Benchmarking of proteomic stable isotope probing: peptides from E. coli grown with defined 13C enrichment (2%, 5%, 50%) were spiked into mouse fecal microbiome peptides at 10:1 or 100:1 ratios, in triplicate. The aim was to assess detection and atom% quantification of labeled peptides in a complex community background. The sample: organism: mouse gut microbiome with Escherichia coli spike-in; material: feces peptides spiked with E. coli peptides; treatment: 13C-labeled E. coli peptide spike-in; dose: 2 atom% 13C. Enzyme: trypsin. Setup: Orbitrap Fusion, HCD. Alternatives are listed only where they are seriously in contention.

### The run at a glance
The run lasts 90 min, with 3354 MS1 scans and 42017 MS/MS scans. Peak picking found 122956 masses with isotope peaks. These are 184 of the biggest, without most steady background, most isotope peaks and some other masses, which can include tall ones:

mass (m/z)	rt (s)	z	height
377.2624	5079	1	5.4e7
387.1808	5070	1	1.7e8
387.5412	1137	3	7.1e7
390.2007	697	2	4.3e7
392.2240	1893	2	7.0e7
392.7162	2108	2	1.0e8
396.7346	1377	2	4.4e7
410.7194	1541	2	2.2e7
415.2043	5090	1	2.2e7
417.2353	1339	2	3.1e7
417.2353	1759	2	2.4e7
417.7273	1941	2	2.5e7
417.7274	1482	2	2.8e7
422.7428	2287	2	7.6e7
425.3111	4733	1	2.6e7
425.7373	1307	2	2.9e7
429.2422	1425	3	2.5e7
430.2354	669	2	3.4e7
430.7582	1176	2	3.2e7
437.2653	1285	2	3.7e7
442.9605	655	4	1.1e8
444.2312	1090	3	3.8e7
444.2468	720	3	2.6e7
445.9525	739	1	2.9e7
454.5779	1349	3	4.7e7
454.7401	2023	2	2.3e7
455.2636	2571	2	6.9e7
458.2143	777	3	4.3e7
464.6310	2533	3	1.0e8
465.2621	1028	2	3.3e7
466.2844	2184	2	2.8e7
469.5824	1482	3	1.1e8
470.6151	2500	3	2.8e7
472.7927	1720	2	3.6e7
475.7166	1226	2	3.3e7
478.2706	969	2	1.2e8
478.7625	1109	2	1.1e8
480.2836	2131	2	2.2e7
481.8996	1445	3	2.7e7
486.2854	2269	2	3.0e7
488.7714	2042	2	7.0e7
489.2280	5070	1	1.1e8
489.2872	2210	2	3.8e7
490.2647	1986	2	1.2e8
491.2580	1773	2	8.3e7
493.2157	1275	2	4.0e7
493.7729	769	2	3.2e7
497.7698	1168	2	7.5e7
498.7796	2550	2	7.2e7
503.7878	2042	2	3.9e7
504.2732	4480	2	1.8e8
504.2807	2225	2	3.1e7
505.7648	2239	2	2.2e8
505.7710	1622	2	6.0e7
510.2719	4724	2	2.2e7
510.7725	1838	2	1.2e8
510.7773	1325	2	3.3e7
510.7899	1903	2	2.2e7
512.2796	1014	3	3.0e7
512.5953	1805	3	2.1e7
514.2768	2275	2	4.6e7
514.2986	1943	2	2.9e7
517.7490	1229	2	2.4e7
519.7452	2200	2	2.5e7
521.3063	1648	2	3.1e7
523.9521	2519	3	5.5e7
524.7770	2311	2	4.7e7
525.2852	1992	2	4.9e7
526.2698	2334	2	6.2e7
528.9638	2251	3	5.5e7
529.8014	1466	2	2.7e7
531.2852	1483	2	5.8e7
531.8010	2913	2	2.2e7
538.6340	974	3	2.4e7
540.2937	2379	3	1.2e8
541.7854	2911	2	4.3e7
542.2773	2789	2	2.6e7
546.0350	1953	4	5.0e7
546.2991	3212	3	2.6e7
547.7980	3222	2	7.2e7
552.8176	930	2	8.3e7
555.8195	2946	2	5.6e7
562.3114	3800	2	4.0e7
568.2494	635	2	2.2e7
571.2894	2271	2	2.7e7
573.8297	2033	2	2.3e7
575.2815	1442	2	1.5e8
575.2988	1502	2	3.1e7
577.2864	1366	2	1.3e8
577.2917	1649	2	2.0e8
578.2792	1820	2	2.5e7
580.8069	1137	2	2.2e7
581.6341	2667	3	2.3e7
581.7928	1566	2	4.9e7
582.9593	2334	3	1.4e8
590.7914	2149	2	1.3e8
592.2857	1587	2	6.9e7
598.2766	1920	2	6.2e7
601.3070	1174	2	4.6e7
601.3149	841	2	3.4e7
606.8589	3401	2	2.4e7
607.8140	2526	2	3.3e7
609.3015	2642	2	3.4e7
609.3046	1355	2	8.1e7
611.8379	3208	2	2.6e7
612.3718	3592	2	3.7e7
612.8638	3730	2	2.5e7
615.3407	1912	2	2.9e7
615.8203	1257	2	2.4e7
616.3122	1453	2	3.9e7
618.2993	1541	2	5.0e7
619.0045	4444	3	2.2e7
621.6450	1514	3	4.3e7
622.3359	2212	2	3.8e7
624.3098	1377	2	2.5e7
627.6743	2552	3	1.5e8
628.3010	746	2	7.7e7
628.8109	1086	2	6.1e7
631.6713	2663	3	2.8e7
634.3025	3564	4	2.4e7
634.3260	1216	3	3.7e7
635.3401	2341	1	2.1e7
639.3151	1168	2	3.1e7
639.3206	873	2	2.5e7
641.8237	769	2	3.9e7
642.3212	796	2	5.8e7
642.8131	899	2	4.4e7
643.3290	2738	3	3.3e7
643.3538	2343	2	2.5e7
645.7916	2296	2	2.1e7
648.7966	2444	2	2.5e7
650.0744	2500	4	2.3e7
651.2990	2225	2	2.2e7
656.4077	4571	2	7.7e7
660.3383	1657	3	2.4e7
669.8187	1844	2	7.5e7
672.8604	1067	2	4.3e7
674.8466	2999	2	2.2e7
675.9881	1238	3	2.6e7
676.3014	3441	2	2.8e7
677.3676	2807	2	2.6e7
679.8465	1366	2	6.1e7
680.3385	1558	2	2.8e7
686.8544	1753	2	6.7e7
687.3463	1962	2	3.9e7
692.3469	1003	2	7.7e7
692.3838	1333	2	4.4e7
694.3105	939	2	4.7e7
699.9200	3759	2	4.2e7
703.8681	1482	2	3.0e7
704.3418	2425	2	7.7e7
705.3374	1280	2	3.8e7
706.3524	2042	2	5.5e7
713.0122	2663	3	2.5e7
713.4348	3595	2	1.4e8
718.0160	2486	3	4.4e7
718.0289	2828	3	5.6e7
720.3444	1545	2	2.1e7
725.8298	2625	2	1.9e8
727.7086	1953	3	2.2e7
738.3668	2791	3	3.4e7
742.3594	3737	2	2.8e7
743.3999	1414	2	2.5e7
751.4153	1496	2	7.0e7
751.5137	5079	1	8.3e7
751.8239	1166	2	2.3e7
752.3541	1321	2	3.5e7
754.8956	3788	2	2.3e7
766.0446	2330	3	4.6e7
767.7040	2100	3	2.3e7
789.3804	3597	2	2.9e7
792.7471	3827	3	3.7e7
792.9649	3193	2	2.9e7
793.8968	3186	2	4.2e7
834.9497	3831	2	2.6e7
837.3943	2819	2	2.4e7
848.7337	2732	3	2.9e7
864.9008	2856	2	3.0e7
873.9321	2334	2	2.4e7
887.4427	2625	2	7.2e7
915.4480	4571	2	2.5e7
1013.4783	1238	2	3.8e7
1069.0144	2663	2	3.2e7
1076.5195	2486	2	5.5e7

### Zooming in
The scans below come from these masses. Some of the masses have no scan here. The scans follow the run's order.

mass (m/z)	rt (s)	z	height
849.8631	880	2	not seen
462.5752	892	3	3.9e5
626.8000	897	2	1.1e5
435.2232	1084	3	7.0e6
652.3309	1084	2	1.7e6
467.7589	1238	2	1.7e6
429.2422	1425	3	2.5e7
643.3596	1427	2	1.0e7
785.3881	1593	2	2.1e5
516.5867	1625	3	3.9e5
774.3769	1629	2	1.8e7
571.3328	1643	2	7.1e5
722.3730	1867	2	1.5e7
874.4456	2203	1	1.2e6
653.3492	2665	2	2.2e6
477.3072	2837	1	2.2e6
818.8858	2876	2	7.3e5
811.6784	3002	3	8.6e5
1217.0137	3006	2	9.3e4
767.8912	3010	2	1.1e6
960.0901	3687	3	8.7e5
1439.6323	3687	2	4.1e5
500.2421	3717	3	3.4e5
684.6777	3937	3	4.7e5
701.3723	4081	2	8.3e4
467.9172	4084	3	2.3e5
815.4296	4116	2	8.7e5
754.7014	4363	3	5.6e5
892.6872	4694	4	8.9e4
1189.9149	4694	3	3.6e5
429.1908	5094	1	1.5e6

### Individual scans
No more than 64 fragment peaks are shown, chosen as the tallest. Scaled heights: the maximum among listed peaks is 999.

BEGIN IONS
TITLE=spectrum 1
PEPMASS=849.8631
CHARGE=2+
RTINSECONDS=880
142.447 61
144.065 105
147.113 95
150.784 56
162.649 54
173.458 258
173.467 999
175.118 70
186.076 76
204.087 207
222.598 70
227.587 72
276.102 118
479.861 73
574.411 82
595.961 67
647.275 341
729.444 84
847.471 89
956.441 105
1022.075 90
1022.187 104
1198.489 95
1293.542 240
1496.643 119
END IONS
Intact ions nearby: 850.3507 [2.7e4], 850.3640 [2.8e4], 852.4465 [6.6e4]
Peak identities: no assignments
Candidate sequences: not identified

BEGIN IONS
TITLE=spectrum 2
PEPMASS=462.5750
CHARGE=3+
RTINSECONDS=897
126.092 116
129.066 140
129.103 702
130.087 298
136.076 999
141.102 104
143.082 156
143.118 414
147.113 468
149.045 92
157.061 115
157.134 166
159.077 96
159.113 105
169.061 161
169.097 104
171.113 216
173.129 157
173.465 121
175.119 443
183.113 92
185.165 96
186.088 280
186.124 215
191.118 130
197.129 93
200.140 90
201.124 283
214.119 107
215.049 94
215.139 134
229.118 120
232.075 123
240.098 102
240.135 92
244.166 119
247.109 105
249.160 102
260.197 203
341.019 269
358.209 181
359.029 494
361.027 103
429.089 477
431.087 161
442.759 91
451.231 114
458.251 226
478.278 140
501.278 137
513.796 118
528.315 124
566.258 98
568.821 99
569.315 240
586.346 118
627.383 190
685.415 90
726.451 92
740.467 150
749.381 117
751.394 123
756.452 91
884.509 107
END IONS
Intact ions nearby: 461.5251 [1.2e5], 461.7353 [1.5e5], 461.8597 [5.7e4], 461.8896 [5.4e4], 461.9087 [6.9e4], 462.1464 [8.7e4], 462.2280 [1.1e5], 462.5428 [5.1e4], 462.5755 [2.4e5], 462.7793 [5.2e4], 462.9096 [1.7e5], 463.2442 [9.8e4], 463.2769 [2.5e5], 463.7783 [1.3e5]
Peak identities: y1 at 175.119, b2 at 232.075, y8++ at 442.759, y3 at 458.251, y9++ at 478.278, y10++ at 513.796, y4-NH3 at 569.315, y4 at 586.346, y5 at 685.415, y6 at 756.452, y8 at 884.509
Candidate sequences:
- AC(cam)QAAGAAVKPWR (almost certain)

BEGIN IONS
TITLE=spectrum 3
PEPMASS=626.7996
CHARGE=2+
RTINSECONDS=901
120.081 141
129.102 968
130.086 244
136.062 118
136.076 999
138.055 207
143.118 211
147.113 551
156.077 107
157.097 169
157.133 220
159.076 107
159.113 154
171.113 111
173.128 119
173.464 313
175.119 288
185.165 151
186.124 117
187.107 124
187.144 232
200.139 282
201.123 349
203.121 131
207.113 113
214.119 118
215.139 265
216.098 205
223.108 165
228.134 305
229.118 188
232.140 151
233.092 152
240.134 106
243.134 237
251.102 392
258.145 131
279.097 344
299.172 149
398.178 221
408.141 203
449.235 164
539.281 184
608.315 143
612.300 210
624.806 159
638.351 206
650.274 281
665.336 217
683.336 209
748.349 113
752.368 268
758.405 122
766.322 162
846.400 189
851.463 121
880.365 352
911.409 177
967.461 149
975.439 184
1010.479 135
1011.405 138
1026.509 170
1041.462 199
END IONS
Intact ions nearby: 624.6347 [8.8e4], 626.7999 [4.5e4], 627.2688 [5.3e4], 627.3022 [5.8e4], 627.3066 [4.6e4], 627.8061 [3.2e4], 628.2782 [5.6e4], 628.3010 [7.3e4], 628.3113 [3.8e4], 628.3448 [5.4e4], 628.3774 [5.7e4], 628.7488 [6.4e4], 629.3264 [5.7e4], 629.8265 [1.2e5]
Peak identities: a2 at 129.102, y1 at 156.077, b2 at 157.097, a3 at 258.145, y4 at 398.178, y6 at 608.315, y7 at 665.336, y8 at 752.368, y10 at 967.461
Candidate sequences:
- GVENTSGPLGQGH (highly likely)

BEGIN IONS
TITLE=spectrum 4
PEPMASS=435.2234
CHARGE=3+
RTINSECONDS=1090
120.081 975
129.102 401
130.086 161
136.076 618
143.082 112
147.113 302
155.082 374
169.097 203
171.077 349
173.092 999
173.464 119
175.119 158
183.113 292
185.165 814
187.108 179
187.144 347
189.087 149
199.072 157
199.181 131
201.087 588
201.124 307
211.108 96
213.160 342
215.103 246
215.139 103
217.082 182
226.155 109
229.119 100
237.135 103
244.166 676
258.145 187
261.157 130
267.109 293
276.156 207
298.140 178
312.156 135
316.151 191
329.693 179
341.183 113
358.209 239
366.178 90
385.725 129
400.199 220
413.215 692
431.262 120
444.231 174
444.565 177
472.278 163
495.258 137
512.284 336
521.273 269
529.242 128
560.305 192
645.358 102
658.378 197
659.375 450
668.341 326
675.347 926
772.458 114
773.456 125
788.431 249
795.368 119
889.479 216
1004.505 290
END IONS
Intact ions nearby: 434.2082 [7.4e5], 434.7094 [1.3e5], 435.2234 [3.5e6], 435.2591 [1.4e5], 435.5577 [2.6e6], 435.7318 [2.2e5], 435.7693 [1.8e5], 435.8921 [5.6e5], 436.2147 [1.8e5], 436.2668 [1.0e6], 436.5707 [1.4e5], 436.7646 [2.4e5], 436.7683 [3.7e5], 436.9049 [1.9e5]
Peak identities: y1-H2O at 129.102, y1-NH3 at 130.086, imm Y at 136.076, y1 at 147.113, a2 at 173.092, b2 at 201.087, y2-H2O at 258.145, y2 at 276.156, int. VDT-H2O at 298.140, int. VDT at 316.151, int. VHE at 366.178, int. YVH at 400.199, y3 at 413.215, y4-NH3 at 495.258, y4 at 512.284, int. YVHE at 529.242, y5 at 675.347, y6 at 788.431, y7 at 889.479, y8 at 1004.505
Candidate sequences:
- AEVDTIYVHEK (almost certain)

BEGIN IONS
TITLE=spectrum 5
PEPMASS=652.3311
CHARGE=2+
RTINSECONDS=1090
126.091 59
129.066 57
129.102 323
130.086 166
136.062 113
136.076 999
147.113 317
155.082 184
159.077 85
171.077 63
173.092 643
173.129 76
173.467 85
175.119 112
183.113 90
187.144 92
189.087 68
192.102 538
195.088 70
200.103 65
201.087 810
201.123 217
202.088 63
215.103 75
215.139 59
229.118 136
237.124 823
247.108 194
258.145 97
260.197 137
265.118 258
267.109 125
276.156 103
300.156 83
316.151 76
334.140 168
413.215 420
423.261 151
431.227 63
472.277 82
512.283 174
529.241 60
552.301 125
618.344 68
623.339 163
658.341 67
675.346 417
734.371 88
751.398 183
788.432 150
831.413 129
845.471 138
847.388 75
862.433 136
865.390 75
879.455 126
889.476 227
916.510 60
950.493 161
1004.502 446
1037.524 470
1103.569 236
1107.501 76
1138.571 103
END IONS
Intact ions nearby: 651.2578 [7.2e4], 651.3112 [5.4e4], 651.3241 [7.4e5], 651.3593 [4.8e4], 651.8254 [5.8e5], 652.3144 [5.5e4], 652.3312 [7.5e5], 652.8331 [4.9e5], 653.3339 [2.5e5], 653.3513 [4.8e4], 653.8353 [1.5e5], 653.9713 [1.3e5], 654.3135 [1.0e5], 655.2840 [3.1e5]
The same neutral mass as scan 4, in a different charge state and at about the same time. The peaks in common include scan 4's y1, y2, y3, y4, y5, y6, y7 and y8.
Peak identities: y1-H2O at 129.102, y1-NH3 at 130.086, imm Y at 136.076, y1 at 147.113, a2 at 173.092, int. TI-CO at 187.144, b2 at 201.087, int. EV-CO at 201.123, b2 iso1 at 202.088, int. VD at 215.103, int. TI at 215.139, int. EV at 229.118, y2-H2O at 258.145, int. HE at 267.109, y2 at 276.156, b3 at 300.156, int. VDT at 316.151, y3 at 413.215, y4 at 512.283, int. YVHE at 529.241, y5 at 675.346, y6 at 788.432, y7 at 889.476, y8 at 1004.502, y9 at 1103.569
Candidate sequences:
- AEVDTIYVHEK (almost certain)

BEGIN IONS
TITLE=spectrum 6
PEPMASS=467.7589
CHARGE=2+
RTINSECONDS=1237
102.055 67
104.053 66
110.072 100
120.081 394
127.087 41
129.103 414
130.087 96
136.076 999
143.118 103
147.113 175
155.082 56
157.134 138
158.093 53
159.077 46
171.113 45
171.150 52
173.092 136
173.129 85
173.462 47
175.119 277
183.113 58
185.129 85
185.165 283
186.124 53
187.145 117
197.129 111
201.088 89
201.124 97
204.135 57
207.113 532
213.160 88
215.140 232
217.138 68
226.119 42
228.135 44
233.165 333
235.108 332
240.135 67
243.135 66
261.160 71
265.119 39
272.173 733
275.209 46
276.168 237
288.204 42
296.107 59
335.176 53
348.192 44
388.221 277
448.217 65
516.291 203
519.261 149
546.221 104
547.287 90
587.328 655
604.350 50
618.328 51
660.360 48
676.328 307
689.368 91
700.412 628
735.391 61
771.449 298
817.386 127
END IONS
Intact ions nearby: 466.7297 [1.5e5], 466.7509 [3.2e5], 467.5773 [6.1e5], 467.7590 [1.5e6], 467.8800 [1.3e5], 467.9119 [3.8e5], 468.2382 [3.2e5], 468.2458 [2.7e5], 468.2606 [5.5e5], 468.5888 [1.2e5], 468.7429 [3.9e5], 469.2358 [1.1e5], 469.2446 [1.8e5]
Peak identities: imm Y at 136.076, y1-NH3 at 158.093, y1 at 175.119, a2 at 207.113, b2 at 235.108, y2 at 288.204, b3 at 348.192, y4 at 516.291, y5 at 587.328, y6 at 700.412, y7 at 771.449
Candidate sequences:
- YAIANNLR (almost certain)

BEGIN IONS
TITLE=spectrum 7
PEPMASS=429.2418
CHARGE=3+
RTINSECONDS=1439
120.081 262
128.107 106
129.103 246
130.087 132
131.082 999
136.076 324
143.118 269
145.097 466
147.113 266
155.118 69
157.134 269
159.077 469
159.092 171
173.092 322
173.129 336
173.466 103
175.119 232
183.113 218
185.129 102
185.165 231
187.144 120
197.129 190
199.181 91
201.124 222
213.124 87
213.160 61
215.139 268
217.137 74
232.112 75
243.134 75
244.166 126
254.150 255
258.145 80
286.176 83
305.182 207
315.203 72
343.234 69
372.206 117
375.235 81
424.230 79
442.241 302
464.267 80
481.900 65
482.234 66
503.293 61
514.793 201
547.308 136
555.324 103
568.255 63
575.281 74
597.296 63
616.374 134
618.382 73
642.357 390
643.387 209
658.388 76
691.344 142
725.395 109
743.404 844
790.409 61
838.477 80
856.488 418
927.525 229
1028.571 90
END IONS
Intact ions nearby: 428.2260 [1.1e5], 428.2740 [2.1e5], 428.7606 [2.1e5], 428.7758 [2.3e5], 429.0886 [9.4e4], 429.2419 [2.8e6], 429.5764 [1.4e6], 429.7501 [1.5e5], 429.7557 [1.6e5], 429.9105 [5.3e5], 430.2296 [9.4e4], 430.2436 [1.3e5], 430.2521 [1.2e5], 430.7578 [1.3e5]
Peak identities: y1-H2O at 129.103, y1-NH3 at 130.087, a2 at 131.082, int. TA-CO at 145.097, y1 at 147.113, int. AL-CO at 157.134, b2 at 159.077, int. TA at 173.092, int. VT-CO at 173.129, int. VT-H2O at 183.113, int. AL at 185.129, int. LT-CO at 187.144, int. LT-H2O at 197.129, int. VT at 201.124, int. LT at 215.139, b3 at 258.145, int. TAL at 286.176, y3 at 305.182, y7++ at 372.206, y4-H2O at 424.230, y4 at 442.241, y9++ at 464.267, y10++ at 514.793, y5 at 555.324, y6 at 642.357, y7-H2O at 725.395, y7 at 743.404, y8-H2O at 838.477, y8 at 856.488, y9 at 927.525, y10 at 1028.571
Candidate sequences:
- SAVTALTSLHGTK (almost certain)

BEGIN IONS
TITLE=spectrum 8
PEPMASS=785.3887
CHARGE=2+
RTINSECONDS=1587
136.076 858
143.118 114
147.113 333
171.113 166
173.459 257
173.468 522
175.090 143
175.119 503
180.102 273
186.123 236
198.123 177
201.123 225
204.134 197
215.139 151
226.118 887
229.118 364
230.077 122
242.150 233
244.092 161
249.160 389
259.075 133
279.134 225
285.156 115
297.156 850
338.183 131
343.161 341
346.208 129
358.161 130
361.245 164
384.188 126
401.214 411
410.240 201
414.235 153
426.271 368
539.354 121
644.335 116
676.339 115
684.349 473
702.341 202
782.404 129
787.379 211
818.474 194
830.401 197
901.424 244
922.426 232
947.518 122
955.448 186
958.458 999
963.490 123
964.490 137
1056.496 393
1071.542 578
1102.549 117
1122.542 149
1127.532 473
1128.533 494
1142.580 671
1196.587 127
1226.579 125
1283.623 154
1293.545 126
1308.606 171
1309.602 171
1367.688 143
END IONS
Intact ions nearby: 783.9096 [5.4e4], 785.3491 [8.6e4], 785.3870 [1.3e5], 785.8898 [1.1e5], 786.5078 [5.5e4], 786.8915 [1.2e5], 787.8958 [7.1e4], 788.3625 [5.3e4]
Peak identities: a2 at 175.090, y1 at 175.119, int. ALG at 242.150, int. PQA at 297.156, y3-NH3 at 384.188, y3 at 401.214, int. PQAL at 410.240, y13++ at 684.349, y6 at 702.341, y7 at 830.401, y9 at 958.458, y10 at 1071.542, y11 at 1142.580, y13 at 1367.688
Candidate sequences:
- AMPQALGAQATEPER (almost certain)

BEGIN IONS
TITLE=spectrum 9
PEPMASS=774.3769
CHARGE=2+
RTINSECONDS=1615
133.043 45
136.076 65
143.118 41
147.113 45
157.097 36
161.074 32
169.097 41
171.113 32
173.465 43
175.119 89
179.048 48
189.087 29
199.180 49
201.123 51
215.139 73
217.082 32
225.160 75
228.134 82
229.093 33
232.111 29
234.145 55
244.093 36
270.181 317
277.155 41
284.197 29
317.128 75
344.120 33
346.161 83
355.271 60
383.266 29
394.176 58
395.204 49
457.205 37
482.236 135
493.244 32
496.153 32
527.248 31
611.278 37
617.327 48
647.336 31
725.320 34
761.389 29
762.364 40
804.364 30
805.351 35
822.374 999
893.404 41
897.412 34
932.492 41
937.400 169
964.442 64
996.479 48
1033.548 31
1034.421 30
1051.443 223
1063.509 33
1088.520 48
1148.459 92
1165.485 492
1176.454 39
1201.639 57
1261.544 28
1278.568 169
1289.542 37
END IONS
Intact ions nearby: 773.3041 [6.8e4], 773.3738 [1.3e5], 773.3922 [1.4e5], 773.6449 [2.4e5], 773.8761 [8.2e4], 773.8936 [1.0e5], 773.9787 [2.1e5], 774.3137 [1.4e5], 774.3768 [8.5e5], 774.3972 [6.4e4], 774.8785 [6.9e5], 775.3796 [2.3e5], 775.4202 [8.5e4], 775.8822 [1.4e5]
Peak identities: imm Y at 136.076, int. GI-CO at 143.118, b2 at 157.097, int. GI at 171.113, y1 at 175.119, int. ES-CO at 189.087, int. ES at 217.082, int. IN at 228.134, int. NN at 229.093, int. NE at 244.093, b3 at 270.181, int. GII at 284.197, int. NND at 344.120, a4 at 355.271, b4 at 383.266, y3 at 395.204, int. INND at 457.205, y4 at 482.236, y5 at 611.278, y6 at 725.320, y7-H2O at 804.364, y7-NH3 at 805.351, y7 at 822.374, y8 at 937.400, y9-NH3 at 1034.421, y9 at 1051.443, y10-NH3 at 1148.459, y10 at 1165.485, y11-NH3 at 1261.544, y11 at 1278.568
Candidate sequences:
- VGIINNDPNESGYR (almost certain)

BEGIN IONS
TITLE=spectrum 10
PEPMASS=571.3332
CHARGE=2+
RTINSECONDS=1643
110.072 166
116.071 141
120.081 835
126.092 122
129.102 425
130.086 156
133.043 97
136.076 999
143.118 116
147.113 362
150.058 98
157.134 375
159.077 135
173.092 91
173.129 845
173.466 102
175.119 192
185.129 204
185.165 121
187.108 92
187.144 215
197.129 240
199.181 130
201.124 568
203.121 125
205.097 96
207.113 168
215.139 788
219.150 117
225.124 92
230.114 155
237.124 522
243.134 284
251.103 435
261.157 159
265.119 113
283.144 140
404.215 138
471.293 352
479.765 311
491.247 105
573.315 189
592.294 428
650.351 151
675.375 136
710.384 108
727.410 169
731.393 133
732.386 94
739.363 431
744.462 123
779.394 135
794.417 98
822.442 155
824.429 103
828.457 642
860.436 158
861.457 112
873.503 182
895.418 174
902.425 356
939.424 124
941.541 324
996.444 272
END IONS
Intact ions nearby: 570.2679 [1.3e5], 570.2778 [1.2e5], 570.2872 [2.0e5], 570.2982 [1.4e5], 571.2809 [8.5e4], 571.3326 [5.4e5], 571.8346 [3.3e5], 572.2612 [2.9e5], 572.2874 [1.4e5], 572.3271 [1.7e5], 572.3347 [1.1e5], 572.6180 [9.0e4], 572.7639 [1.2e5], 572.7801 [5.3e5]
Peak identities: y1-H2O at 129.102, y1-NH3 at 130.086, y1 at 147.113, a2 at 173.129, y2-NH3 at 187.108, b2 at 201.124, y3 at 261.157, y5 at 471.293, y7-NH3 at 710.384, y7 at 727.410, y8 at 828.457, y9 at 941.541
Candidate sequences:
- SLITQQPLGGK (almost certain)

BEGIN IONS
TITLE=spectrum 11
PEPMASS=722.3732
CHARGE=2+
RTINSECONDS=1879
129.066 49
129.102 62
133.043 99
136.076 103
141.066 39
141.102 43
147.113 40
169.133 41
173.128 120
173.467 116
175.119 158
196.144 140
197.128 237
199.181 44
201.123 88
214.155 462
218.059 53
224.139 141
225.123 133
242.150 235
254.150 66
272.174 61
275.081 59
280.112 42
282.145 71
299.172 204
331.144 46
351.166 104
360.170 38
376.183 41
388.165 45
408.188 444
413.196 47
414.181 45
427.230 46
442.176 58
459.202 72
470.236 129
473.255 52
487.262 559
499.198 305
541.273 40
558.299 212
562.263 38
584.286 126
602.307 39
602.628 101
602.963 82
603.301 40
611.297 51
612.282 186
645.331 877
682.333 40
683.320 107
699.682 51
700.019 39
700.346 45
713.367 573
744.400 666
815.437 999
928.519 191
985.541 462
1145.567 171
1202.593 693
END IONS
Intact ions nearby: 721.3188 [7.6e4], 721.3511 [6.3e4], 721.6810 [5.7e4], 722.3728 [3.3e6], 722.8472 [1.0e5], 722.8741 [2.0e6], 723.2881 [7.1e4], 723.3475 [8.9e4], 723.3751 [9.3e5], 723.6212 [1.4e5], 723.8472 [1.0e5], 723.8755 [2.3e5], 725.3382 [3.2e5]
Peak identities: imm C(cam) at 133.043, y1 at 175.119, a2 at 214.155, int. GC(cam) at 218.059, b2-H2O at 224.139, b2-NH3 at 225.123, b2 at 242.150, int. GC(cam)G at 275.081, b3-NH3 at 282.145, b3 at 299.172, int. LGC(cam) at 331.144, int. LGC(cam)G at 388.165, b4-NH3 at 442.176, b4 at 459.202, y5-NH3 at 470.236, y5 at 487.262, b5-NH3 at 499.198, y6-NH3 at 541.273, y6 at 558.299, b6-H2O at 611.297, b6-NH3 at 612.282, y7 at 645.331, b7-H2O at 682.333, b7-NH3 at 683.320, b7 at 700.346, parent-H2O++ at 713.367, y8 at 744.400, y9 at 815.437, y10 at 928.519, y11 at 985.541, y12 at 1145.567, y13 at 1202.593
Candidate sequences:
- QLGC(cam)GLAVSAPGSAR (almost certain)

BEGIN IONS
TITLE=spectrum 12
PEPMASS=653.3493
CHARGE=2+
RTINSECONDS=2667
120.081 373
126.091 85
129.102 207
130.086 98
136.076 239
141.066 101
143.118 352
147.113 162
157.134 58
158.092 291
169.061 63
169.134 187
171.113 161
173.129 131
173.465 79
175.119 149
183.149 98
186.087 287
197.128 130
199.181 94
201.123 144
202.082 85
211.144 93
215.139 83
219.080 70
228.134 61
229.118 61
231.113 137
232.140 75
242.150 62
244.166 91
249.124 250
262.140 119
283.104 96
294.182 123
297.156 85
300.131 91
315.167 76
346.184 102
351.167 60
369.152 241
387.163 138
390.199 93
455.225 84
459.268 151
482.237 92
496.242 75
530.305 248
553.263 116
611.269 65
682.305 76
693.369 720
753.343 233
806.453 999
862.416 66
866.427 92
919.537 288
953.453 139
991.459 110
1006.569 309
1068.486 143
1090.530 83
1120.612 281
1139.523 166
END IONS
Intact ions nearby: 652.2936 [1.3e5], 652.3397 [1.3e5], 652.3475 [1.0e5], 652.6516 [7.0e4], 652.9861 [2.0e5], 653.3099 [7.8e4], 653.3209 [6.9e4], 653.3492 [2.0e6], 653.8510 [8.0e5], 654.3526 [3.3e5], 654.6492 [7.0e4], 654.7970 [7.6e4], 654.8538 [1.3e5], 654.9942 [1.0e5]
Peak identities: imm Y at 136.076, a2 at 158.092, b2-NH3 at 169.061, int. SI-CO at 173.129, y1 at 175.119, b2 at 186.087, int. SI at 201.123, int. NS at 202.082, int. LN at 228.134, y2 at 232.140, b3-NH3 at 283.104, int. NSI-H2O at 297.156, b3 at 300.131, int. NSI at 315.167, y3 at 346.184, b4-H2O at 369.152, b4 at 387.163, y4 at 459.268, b5-H2O at 482.237, y5 at 530.305, y6 at 693.369, y7 at 806.453, y8 at 919.537, y9 at 1006.569, y10 at 1120.612
Candidate sequences:
- NANSIIYALNGR (almost certain)

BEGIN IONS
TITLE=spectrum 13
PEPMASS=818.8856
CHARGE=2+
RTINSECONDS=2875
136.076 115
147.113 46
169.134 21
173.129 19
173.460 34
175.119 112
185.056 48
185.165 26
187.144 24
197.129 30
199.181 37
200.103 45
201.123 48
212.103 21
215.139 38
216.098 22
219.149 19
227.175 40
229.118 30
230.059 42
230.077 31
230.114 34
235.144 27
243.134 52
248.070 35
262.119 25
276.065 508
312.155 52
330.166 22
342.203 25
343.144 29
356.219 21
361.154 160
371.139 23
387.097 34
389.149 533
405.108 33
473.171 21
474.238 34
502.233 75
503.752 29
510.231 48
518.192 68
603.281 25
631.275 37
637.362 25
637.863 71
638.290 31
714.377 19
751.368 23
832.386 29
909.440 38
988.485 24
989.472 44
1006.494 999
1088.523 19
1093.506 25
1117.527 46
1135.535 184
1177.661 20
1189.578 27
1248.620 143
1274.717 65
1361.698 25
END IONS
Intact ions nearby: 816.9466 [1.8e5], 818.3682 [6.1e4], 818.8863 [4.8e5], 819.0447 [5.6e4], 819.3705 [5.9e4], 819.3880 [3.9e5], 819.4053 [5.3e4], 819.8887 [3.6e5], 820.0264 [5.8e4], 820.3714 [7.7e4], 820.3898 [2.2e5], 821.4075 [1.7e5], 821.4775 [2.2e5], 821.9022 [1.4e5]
Peak identities: imm Y at 136.076, y1 at 175.119, int. TL-CO at 187.144, int. TL-H2O at 197.129, int. IL-CO at 199.181, int. DI-CO at 201.123, int. TL at 215.139, int. IL at 227.175, int. DI at 229.118, int. LE at 243.134, a2 at 248.070, b2 at 276.065, int. DIL at 342.203, int. ILE at 356.219, a3 at 361.154, b3-H2O at 371.139, b3 at 389.149, a4 at 474.238, b4 at 502.233, y9++ at 503.752, y4 at 510.231, a5 at 603.281, b5 at 631.275, y5 at 638.290, y6 at 751.368, y8 at 909.440, y9-H2O at 988.485, y9-NH3 at 989.472, y9 at 1006.494, y10-H2O at 1117.527, y10 at 1135.535, y11 at 1248.620, y12 at 1361.698
Candidate sequences:
- C(cam)DILEPGTLQGYDR (almost certain)

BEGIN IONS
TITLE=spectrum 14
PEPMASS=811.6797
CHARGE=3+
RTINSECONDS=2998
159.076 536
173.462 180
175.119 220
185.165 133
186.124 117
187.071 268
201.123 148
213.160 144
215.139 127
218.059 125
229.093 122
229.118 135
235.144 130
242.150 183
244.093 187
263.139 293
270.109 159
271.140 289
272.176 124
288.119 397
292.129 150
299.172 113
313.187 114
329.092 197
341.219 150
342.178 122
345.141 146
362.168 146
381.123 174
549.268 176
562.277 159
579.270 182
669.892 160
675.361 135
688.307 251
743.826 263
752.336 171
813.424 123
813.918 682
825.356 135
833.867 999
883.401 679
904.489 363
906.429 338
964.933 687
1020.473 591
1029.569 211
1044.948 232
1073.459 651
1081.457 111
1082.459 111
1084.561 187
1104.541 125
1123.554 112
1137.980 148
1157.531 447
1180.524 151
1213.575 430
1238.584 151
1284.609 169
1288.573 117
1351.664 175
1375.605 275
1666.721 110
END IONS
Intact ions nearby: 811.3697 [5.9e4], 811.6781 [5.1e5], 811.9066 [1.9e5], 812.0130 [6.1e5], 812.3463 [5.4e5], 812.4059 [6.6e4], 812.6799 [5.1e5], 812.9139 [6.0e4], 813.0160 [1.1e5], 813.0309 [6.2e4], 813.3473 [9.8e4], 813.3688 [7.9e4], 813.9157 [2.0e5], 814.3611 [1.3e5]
Peak identities: b2 at 159.076, y1 at 175.119, int. GEG at 244.093, b3-H2O at 270.109, b3 at 288.119, int. LNL at 341.219, b4 at 345.141, y4 at 562.277, y9++ at 579.270, y5 at 675.361, y7 at 906.429, y15++ at 964.933, y8 at 1020.473, y16++ at 1044.948, y17++ at 1073.459, y18++ at 1137.980, y9 at 1157.531
Candidate sequences:
- TGEGC(cam)FVYQSM(ox)HNAC(cam)LNLC(cam)R (almost certain)

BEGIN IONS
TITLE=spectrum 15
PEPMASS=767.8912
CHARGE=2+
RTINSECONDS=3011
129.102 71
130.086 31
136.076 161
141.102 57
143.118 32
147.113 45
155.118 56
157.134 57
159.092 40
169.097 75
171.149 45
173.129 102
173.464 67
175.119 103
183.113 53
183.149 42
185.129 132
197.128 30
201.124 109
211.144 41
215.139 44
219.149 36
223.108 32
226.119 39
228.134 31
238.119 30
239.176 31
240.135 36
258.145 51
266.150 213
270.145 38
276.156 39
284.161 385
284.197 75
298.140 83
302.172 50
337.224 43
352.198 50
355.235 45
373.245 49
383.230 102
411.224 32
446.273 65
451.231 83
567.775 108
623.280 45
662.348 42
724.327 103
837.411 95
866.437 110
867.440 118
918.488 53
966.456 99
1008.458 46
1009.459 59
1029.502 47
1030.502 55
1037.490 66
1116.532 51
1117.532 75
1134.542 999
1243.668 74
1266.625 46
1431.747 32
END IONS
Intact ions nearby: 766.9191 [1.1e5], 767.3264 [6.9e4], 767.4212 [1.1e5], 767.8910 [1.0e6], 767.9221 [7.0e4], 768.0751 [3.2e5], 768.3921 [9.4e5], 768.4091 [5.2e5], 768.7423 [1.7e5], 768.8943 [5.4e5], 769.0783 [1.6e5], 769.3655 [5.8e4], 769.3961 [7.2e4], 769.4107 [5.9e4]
Peak identities: int. PA-CO at 141.102, int. PA at 169.097, a2 at 173.129, y1 at 175.119, b2-H2O at 183.113, int. VP at 197.128, b2 at 201.124, int. IT at 215.139, b3-H2O at 284.161, int. PAE at 298.140, b3 at 302.172, b4-H2O at 383.230, int. PAEI at 411.224, y3 at 451.231, y10++ at 567.775, y5 at 623.280, y6 at 724.327, y7 at 837.411, y8 at 966.456, y9 at 1037.490, y10-H2O at 1116.532, y10 at 1134.542
Candidate sequences:
- ISTVPAEITGDFER (almost certain)

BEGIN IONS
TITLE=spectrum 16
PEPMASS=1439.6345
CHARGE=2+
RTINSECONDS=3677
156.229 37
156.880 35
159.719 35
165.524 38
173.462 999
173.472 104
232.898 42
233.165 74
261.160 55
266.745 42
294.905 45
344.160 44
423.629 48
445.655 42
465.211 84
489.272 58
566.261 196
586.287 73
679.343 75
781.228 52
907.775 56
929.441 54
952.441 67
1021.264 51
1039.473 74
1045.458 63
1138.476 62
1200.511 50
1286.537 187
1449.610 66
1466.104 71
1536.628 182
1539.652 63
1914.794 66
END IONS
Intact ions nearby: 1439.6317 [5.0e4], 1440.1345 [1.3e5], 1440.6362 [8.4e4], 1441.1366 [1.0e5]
Peak identities: a2 at 233.165, b2 at 261.160, y4 at 465.211, b4 at 489.272, y5 at 566.261, b5-NH3 at 586.287, y6 at 679.343, y9 at 952.441, y10 at 1039.473, y20++ at 1138.476, y12 at 1286.537, y13 at 1449.610, y14 at 1536.628, y17 at 1914.794
Candidate sequences:
- FLIDNPYTNTYSYSC(cam)SGSEITC(cam)SAK (almost certain)

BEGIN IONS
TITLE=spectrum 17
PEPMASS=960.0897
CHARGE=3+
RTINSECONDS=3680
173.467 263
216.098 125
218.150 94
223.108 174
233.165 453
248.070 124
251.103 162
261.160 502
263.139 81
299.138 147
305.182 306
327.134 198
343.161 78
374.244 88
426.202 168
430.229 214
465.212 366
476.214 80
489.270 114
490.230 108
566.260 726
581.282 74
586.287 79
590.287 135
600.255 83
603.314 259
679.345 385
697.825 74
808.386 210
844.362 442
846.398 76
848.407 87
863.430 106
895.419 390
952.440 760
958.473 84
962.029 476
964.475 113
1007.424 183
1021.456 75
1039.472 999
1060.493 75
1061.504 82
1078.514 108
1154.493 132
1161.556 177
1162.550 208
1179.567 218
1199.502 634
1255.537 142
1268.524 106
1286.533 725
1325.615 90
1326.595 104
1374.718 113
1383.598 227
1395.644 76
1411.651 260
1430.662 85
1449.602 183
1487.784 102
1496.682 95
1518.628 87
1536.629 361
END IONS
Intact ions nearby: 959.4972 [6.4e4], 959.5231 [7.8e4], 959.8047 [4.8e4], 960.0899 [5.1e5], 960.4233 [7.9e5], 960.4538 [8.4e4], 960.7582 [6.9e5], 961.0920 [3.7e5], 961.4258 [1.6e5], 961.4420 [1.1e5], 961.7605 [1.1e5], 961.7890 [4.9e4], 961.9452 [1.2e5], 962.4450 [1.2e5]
Same neutral mass as scan 16, in a different charge state and at about the same time. The peaks in common include that scan's y4, y5, y6, y9, y10, y12, y13 and y14.
Peak identities: int. TN at 216.098, y2 at 218.150, int. YS-CO at 223.108, a2 at 233.165, int. SC(cam) at 248.070, int. YS at 251.103, b2 at 261.160, y3 at 305.182, int. IDN at 343.161, b3 at 374.244, y4 at 465.212, int. NPYT at 476.214, b4 at 489.270, y5 at 566.260, b5-NH3 at 586.287, y11++ at 600.255, b5 at 603.314, y6 at 679.345, y7 at 808.386, b7-NH3 at 846.398, b7 at 863.430, y8 at 895.419, y9 at 952.440, b8 at 964.475, y10-H2O at 1021.456, y10 at 1039.472, b9 at 1078.514, b10-H2O at 1161.556, b10-NH3 at 1162.550, b10 at 1179.567, y11 at 1199.502, y12-H2O at 1268.524, y12 at 1286.533, b11-NH3 at 1325.615, b12-H2O at 1411.651, y13 at 1449.602, y14-H2O at 1518.628, y14 at 1536.629
Candidate sequences:
- FLIDNPYTNTYSYSC(cam)SGSEITC(cam)SAK (almost certain)

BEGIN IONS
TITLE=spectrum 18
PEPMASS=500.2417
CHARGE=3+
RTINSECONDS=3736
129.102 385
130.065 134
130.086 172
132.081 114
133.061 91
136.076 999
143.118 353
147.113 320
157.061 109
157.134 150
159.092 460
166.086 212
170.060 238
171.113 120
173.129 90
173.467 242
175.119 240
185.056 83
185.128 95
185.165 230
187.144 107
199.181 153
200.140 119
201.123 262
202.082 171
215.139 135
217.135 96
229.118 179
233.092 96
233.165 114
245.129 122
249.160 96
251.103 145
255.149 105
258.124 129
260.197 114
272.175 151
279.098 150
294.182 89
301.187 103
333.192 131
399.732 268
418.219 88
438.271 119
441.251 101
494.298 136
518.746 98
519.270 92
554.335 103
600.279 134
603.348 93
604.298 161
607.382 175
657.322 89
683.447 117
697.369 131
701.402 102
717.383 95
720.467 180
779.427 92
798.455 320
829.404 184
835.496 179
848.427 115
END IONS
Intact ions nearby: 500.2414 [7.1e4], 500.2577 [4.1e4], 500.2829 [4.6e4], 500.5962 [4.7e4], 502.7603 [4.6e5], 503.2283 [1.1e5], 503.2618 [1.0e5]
Peak identities: imm Y at 136.076, imm W at 159.092, y1 at 175.119, a2 at 272.175, y8++ at 518.746, y9++ at 600.279, y5 at 697.369
Candidate sequences:
- WLYSDHDIFFR (highly likely)

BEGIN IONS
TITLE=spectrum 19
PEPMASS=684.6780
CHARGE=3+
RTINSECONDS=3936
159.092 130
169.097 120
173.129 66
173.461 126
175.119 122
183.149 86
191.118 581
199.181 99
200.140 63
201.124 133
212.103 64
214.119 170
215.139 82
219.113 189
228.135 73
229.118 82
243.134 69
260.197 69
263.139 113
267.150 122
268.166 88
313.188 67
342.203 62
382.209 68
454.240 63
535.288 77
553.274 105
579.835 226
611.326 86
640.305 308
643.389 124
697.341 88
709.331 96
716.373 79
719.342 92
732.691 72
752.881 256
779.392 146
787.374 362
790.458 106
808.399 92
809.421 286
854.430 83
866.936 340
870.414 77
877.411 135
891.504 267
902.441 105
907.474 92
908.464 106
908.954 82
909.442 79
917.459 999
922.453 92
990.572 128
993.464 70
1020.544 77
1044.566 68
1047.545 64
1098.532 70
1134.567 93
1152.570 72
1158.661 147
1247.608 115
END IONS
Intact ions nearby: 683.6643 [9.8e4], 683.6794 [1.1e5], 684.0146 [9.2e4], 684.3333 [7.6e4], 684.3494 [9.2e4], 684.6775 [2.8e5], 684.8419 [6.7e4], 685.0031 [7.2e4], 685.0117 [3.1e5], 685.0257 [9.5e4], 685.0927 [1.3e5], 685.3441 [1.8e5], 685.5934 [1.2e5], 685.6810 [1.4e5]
Peak identities: int. SI-CO at 173.129, y1 at 175.119, a2 at 191.118, int. SI at 201.124, int. LT at 215.139, b2 at 219.113, int. DL at 229.118, y4 at 553.274, y5 at 640.305, y12++ at 752.881, y6 at 787.374, y13++ at 809.421, y14++ at 866.936, y15-H2O++ at 908.464, y15-NH3++ at 908.954, y15++ at 917.459, b10-H2O at 1134.567, b10 at 1152.570, y10 at 1247.608
Candidate sequences:
- AFTDLTRPYSIFSYNTR (almost certain)

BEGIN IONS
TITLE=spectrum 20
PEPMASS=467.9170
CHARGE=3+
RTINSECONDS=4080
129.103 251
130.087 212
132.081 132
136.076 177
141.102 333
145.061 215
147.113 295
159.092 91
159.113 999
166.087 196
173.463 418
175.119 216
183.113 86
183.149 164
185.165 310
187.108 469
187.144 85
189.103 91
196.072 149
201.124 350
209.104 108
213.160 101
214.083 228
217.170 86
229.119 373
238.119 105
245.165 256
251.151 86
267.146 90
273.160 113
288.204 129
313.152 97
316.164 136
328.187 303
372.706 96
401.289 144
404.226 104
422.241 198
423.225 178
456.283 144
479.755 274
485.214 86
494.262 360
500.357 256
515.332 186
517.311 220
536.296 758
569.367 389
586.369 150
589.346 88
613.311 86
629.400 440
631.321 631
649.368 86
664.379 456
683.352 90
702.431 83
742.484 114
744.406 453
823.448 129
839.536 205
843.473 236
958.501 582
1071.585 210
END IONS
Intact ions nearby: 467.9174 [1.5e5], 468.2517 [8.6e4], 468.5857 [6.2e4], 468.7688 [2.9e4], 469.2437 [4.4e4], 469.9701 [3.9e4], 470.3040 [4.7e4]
Peak identities: y1-H2O at 129.103, y1-NH3 at 130.087, b2 at 145.061, y1 at 147.113, b3-H2O at 214.083, b4-H2O at 313.152, y5++ at 316.164, int. VLD at 328.187, y6++ at 372.706, y7++ at 422.241, y3 at 423.225, y8++ at 479.755, int. HAFE at 485.214, y4 at 494.262, y9++ at 536.296, y5-H2O at 613.311, y5 at 631.321, y6 at 744.406, y7 at 843.473, y8 at 958.501, y9 at 1071.585
Candidate sequences:
- GSSVLDVIHAFEK (almost certain)

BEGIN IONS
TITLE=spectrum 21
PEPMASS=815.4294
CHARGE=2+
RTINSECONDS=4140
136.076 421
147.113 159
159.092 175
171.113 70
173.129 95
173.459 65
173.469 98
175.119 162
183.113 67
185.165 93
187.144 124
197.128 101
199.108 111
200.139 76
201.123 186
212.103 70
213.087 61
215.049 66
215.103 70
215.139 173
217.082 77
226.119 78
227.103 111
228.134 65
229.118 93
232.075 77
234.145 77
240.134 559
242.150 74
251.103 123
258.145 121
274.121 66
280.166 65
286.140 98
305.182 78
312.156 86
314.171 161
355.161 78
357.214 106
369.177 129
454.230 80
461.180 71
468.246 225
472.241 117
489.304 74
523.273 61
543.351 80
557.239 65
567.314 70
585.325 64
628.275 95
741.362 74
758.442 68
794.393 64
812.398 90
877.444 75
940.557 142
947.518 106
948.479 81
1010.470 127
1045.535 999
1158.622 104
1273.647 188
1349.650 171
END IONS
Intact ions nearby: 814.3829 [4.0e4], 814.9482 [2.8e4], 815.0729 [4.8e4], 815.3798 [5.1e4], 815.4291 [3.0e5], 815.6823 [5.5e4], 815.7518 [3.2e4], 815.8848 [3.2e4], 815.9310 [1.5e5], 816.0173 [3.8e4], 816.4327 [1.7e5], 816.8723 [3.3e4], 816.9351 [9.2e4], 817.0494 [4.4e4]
Peak identities: y1 at 147.113, y2 at 234.145, b3-H2O at 240.134, b3 at 258.145, y3 at 305.182, int. VVD at 314.171, b4 at 357.214, b5-H2O at 454.230, b5 at 472.241, y5 at 489.304, y10++ at 523.273, int. PALC(cam)D at 557.239, b6-H2O at 567.314, b6 at 585.325, int. PALC(cam)DA at 628.275, y8 at 877.444, y9 at 948.479, y10 at 1045.535, y11 at 1158.622, y12 at 1273.647
Candidate sequences:
- GTVVDIPALC(cam)DALASK (almost certain)

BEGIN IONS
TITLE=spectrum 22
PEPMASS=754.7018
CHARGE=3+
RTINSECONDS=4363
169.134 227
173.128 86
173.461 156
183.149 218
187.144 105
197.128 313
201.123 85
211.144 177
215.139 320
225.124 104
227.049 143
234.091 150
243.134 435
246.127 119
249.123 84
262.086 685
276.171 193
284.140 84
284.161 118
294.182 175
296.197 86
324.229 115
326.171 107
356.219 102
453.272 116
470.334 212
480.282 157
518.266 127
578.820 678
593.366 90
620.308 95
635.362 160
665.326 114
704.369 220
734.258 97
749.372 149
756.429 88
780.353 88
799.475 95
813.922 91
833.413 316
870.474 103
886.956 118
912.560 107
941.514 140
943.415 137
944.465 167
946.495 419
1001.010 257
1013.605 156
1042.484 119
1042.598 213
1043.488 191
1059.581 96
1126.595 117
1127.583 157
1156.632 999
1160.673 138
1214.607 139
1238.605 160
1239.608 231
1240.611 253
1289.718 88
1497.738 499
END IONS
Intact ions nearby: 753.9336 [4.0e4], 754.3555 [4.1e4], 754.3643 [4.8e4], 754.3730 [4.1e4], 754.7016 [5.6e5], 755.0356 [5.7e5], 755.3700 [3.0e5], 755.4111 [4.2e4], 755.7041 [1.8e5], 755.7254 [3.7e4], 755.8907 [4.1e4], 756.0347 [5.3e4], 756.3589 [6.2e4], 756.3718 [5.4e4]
Peak identities: y3++ at 197.128, a2 at 234.091, b2 at 262.086, y2-H2O at 276.171, y2 at 294.182, y4 at 480.282, y5 at 593.366, y13++ at 749.372, y6 at 756.429, y7 at 870.474, y15++ at 886.956, y8 at 941.514, y16++ at 944.465, y17++ at 1001.010, y10 at 1127.583, y11 at 1214.607, y13 at 1497.738
Candidate sequences:
- TC(cam)IDFKPWSGEANYISVFK (almost certain)

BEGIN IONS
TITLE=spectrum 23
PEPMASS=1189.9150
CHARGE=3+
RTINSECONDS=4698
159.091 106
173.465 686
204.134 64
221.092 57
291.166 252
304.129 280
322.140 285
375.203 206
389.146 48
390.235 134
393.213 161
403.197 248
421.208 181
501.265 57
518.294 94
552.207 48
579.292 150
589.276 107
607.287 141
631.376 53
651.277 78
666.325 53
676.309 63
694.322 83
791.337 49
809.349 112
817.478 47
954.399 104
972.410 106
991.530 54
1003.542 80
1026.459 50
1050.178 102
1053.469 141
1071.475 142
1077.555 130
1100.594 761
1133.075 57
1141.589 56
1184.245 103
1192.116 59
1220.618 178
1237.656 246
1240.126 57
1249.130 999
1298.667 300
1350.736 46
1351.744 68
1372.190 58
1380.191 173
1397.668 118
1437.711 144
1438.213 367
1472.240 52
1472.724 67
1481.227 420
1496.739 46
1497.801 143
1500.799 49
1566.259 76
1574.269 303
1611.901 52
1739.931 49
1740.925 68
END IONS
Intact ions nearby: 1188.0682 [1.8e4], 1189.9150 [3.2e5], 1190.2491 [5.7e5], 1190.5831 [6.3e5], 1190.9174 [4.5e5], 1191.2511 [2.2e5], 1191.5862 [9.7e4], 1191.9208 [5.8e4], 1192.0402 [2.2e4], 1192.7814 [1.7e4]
Peak identities: imm W at 159.091, y2 at 204.134, b2 at 221.092, y3 at 291.166, b3-H2O at 304.129, b3 at 322.140, int. WSD at 389.146, y4 at 390.235, a4 at 393.213, b4-H2O at 403.197, b4 at 421.208, y5-NH3 at 501.265, y5 at 518.294, int. WSDY at 552.207, a5 at 579.292, b5-H2O at 589.276, b5 at 607.287, y6 at 631.376, a6 at 666.325, b6-H2O at 676.309, b6 at 694.322, b7-H2O at 791.337, b7 at 809.349, y8 at 817.478, b8-H2O at 954.399, b8 at 972.410, y18++ at 991.530, y10 at 1003.542, b9-H2O at 1053.469, b9 at 1071.475, y20++ at 1077.555, y11 at 1100.594, y21-NH3++ at 1133.075, y21++ at 1141.589, parent-NH3+++ at 1184.245, y22++ at 1192.116, y23++ at 1220.618, y12 at 1237.656, y24-H2O++ at 1240.126, y24++ at 1249.130, y25++ at 1298.667, y13 at 1350.736, y13 iso1 at 1351.744, y26++ at 1380.191, y27++ at 1437.711, y27++ iso1 at 1438.213, y28-NH3++ at 1472.724, y28++ at 1481.227, y14 at 1497.801, y29++ at 1574.269, y16 at 1739.931, y16 iso1 at 1740.925
Candidate sequences:
- YGTVWSDYVGGTQGDLEEIFLHPGESVIQVSGK (almost certain)

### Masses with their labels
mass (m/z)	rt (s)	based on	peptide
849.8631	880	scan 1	unassigned
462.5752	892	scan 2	AC(cam)QAAGAAVKPWR
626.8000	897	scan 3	GVENTSGPLGQGH
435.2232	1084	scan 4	AEVDTIYVHEK
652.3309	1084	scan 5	AEVDTIYVHEK
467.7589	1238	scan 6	YAIANNLR
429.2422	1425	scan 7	SAVTALTSLHGTK
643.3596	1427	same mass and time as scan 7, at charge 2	SAVTALTSLHGTK
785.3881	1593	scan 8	AMPQALGAQATEPER
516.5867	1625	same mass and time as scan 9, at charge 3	VGIINNDPNESGYR
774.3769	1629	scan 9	VGIINNDPNESGYR
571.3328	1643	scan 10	SLITQQPLGGK
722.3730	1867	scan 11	QLGC(cam)GLAVSAPGSAR
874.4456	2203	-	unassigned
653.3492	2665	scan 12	NANSIIYALNGR
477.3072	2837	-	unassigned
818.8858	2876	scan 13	C(cam)DILEPGTLQGYDR
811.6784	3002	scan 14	TGEGC(cam)FVYQSM(ox)HNAC(cam)LNLC(cam)R
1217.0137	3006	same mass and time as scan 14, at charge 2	TGEGC(cam)FVYQSM(ox)HNAC(cam)LNLC(cam)R
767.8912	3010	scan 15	ISTVPAEITGDFER
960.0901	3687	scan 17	FLIDNPYTNTYSYSC(cam)SGSEITC(cam)SAK
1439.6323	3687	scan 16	FLIDNPYTNTYSYSC(cam)SGSEITC(cam)SAK
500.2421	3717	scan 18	WLYSDHDIFFR
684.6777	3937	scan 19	AFTDLTRPYSIFSYNTR
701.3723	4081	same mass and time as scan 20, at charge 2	GSSVLDVIHAFEK
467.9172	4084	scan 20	GSSVLDVIHAFEK
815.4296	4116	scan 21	GTVVDIPALC(cam)DALASK
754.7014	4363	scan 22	TC(cam)IDFKPWSGEANYISVFK
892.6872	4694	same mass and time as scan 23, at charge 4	YGTVWSDYVGGTQGDLEEIFLHPGESVIQVSGK
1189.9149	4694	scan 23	YGTVWSDYVGGTQGDLEEIFLHPGESVIQVSGK
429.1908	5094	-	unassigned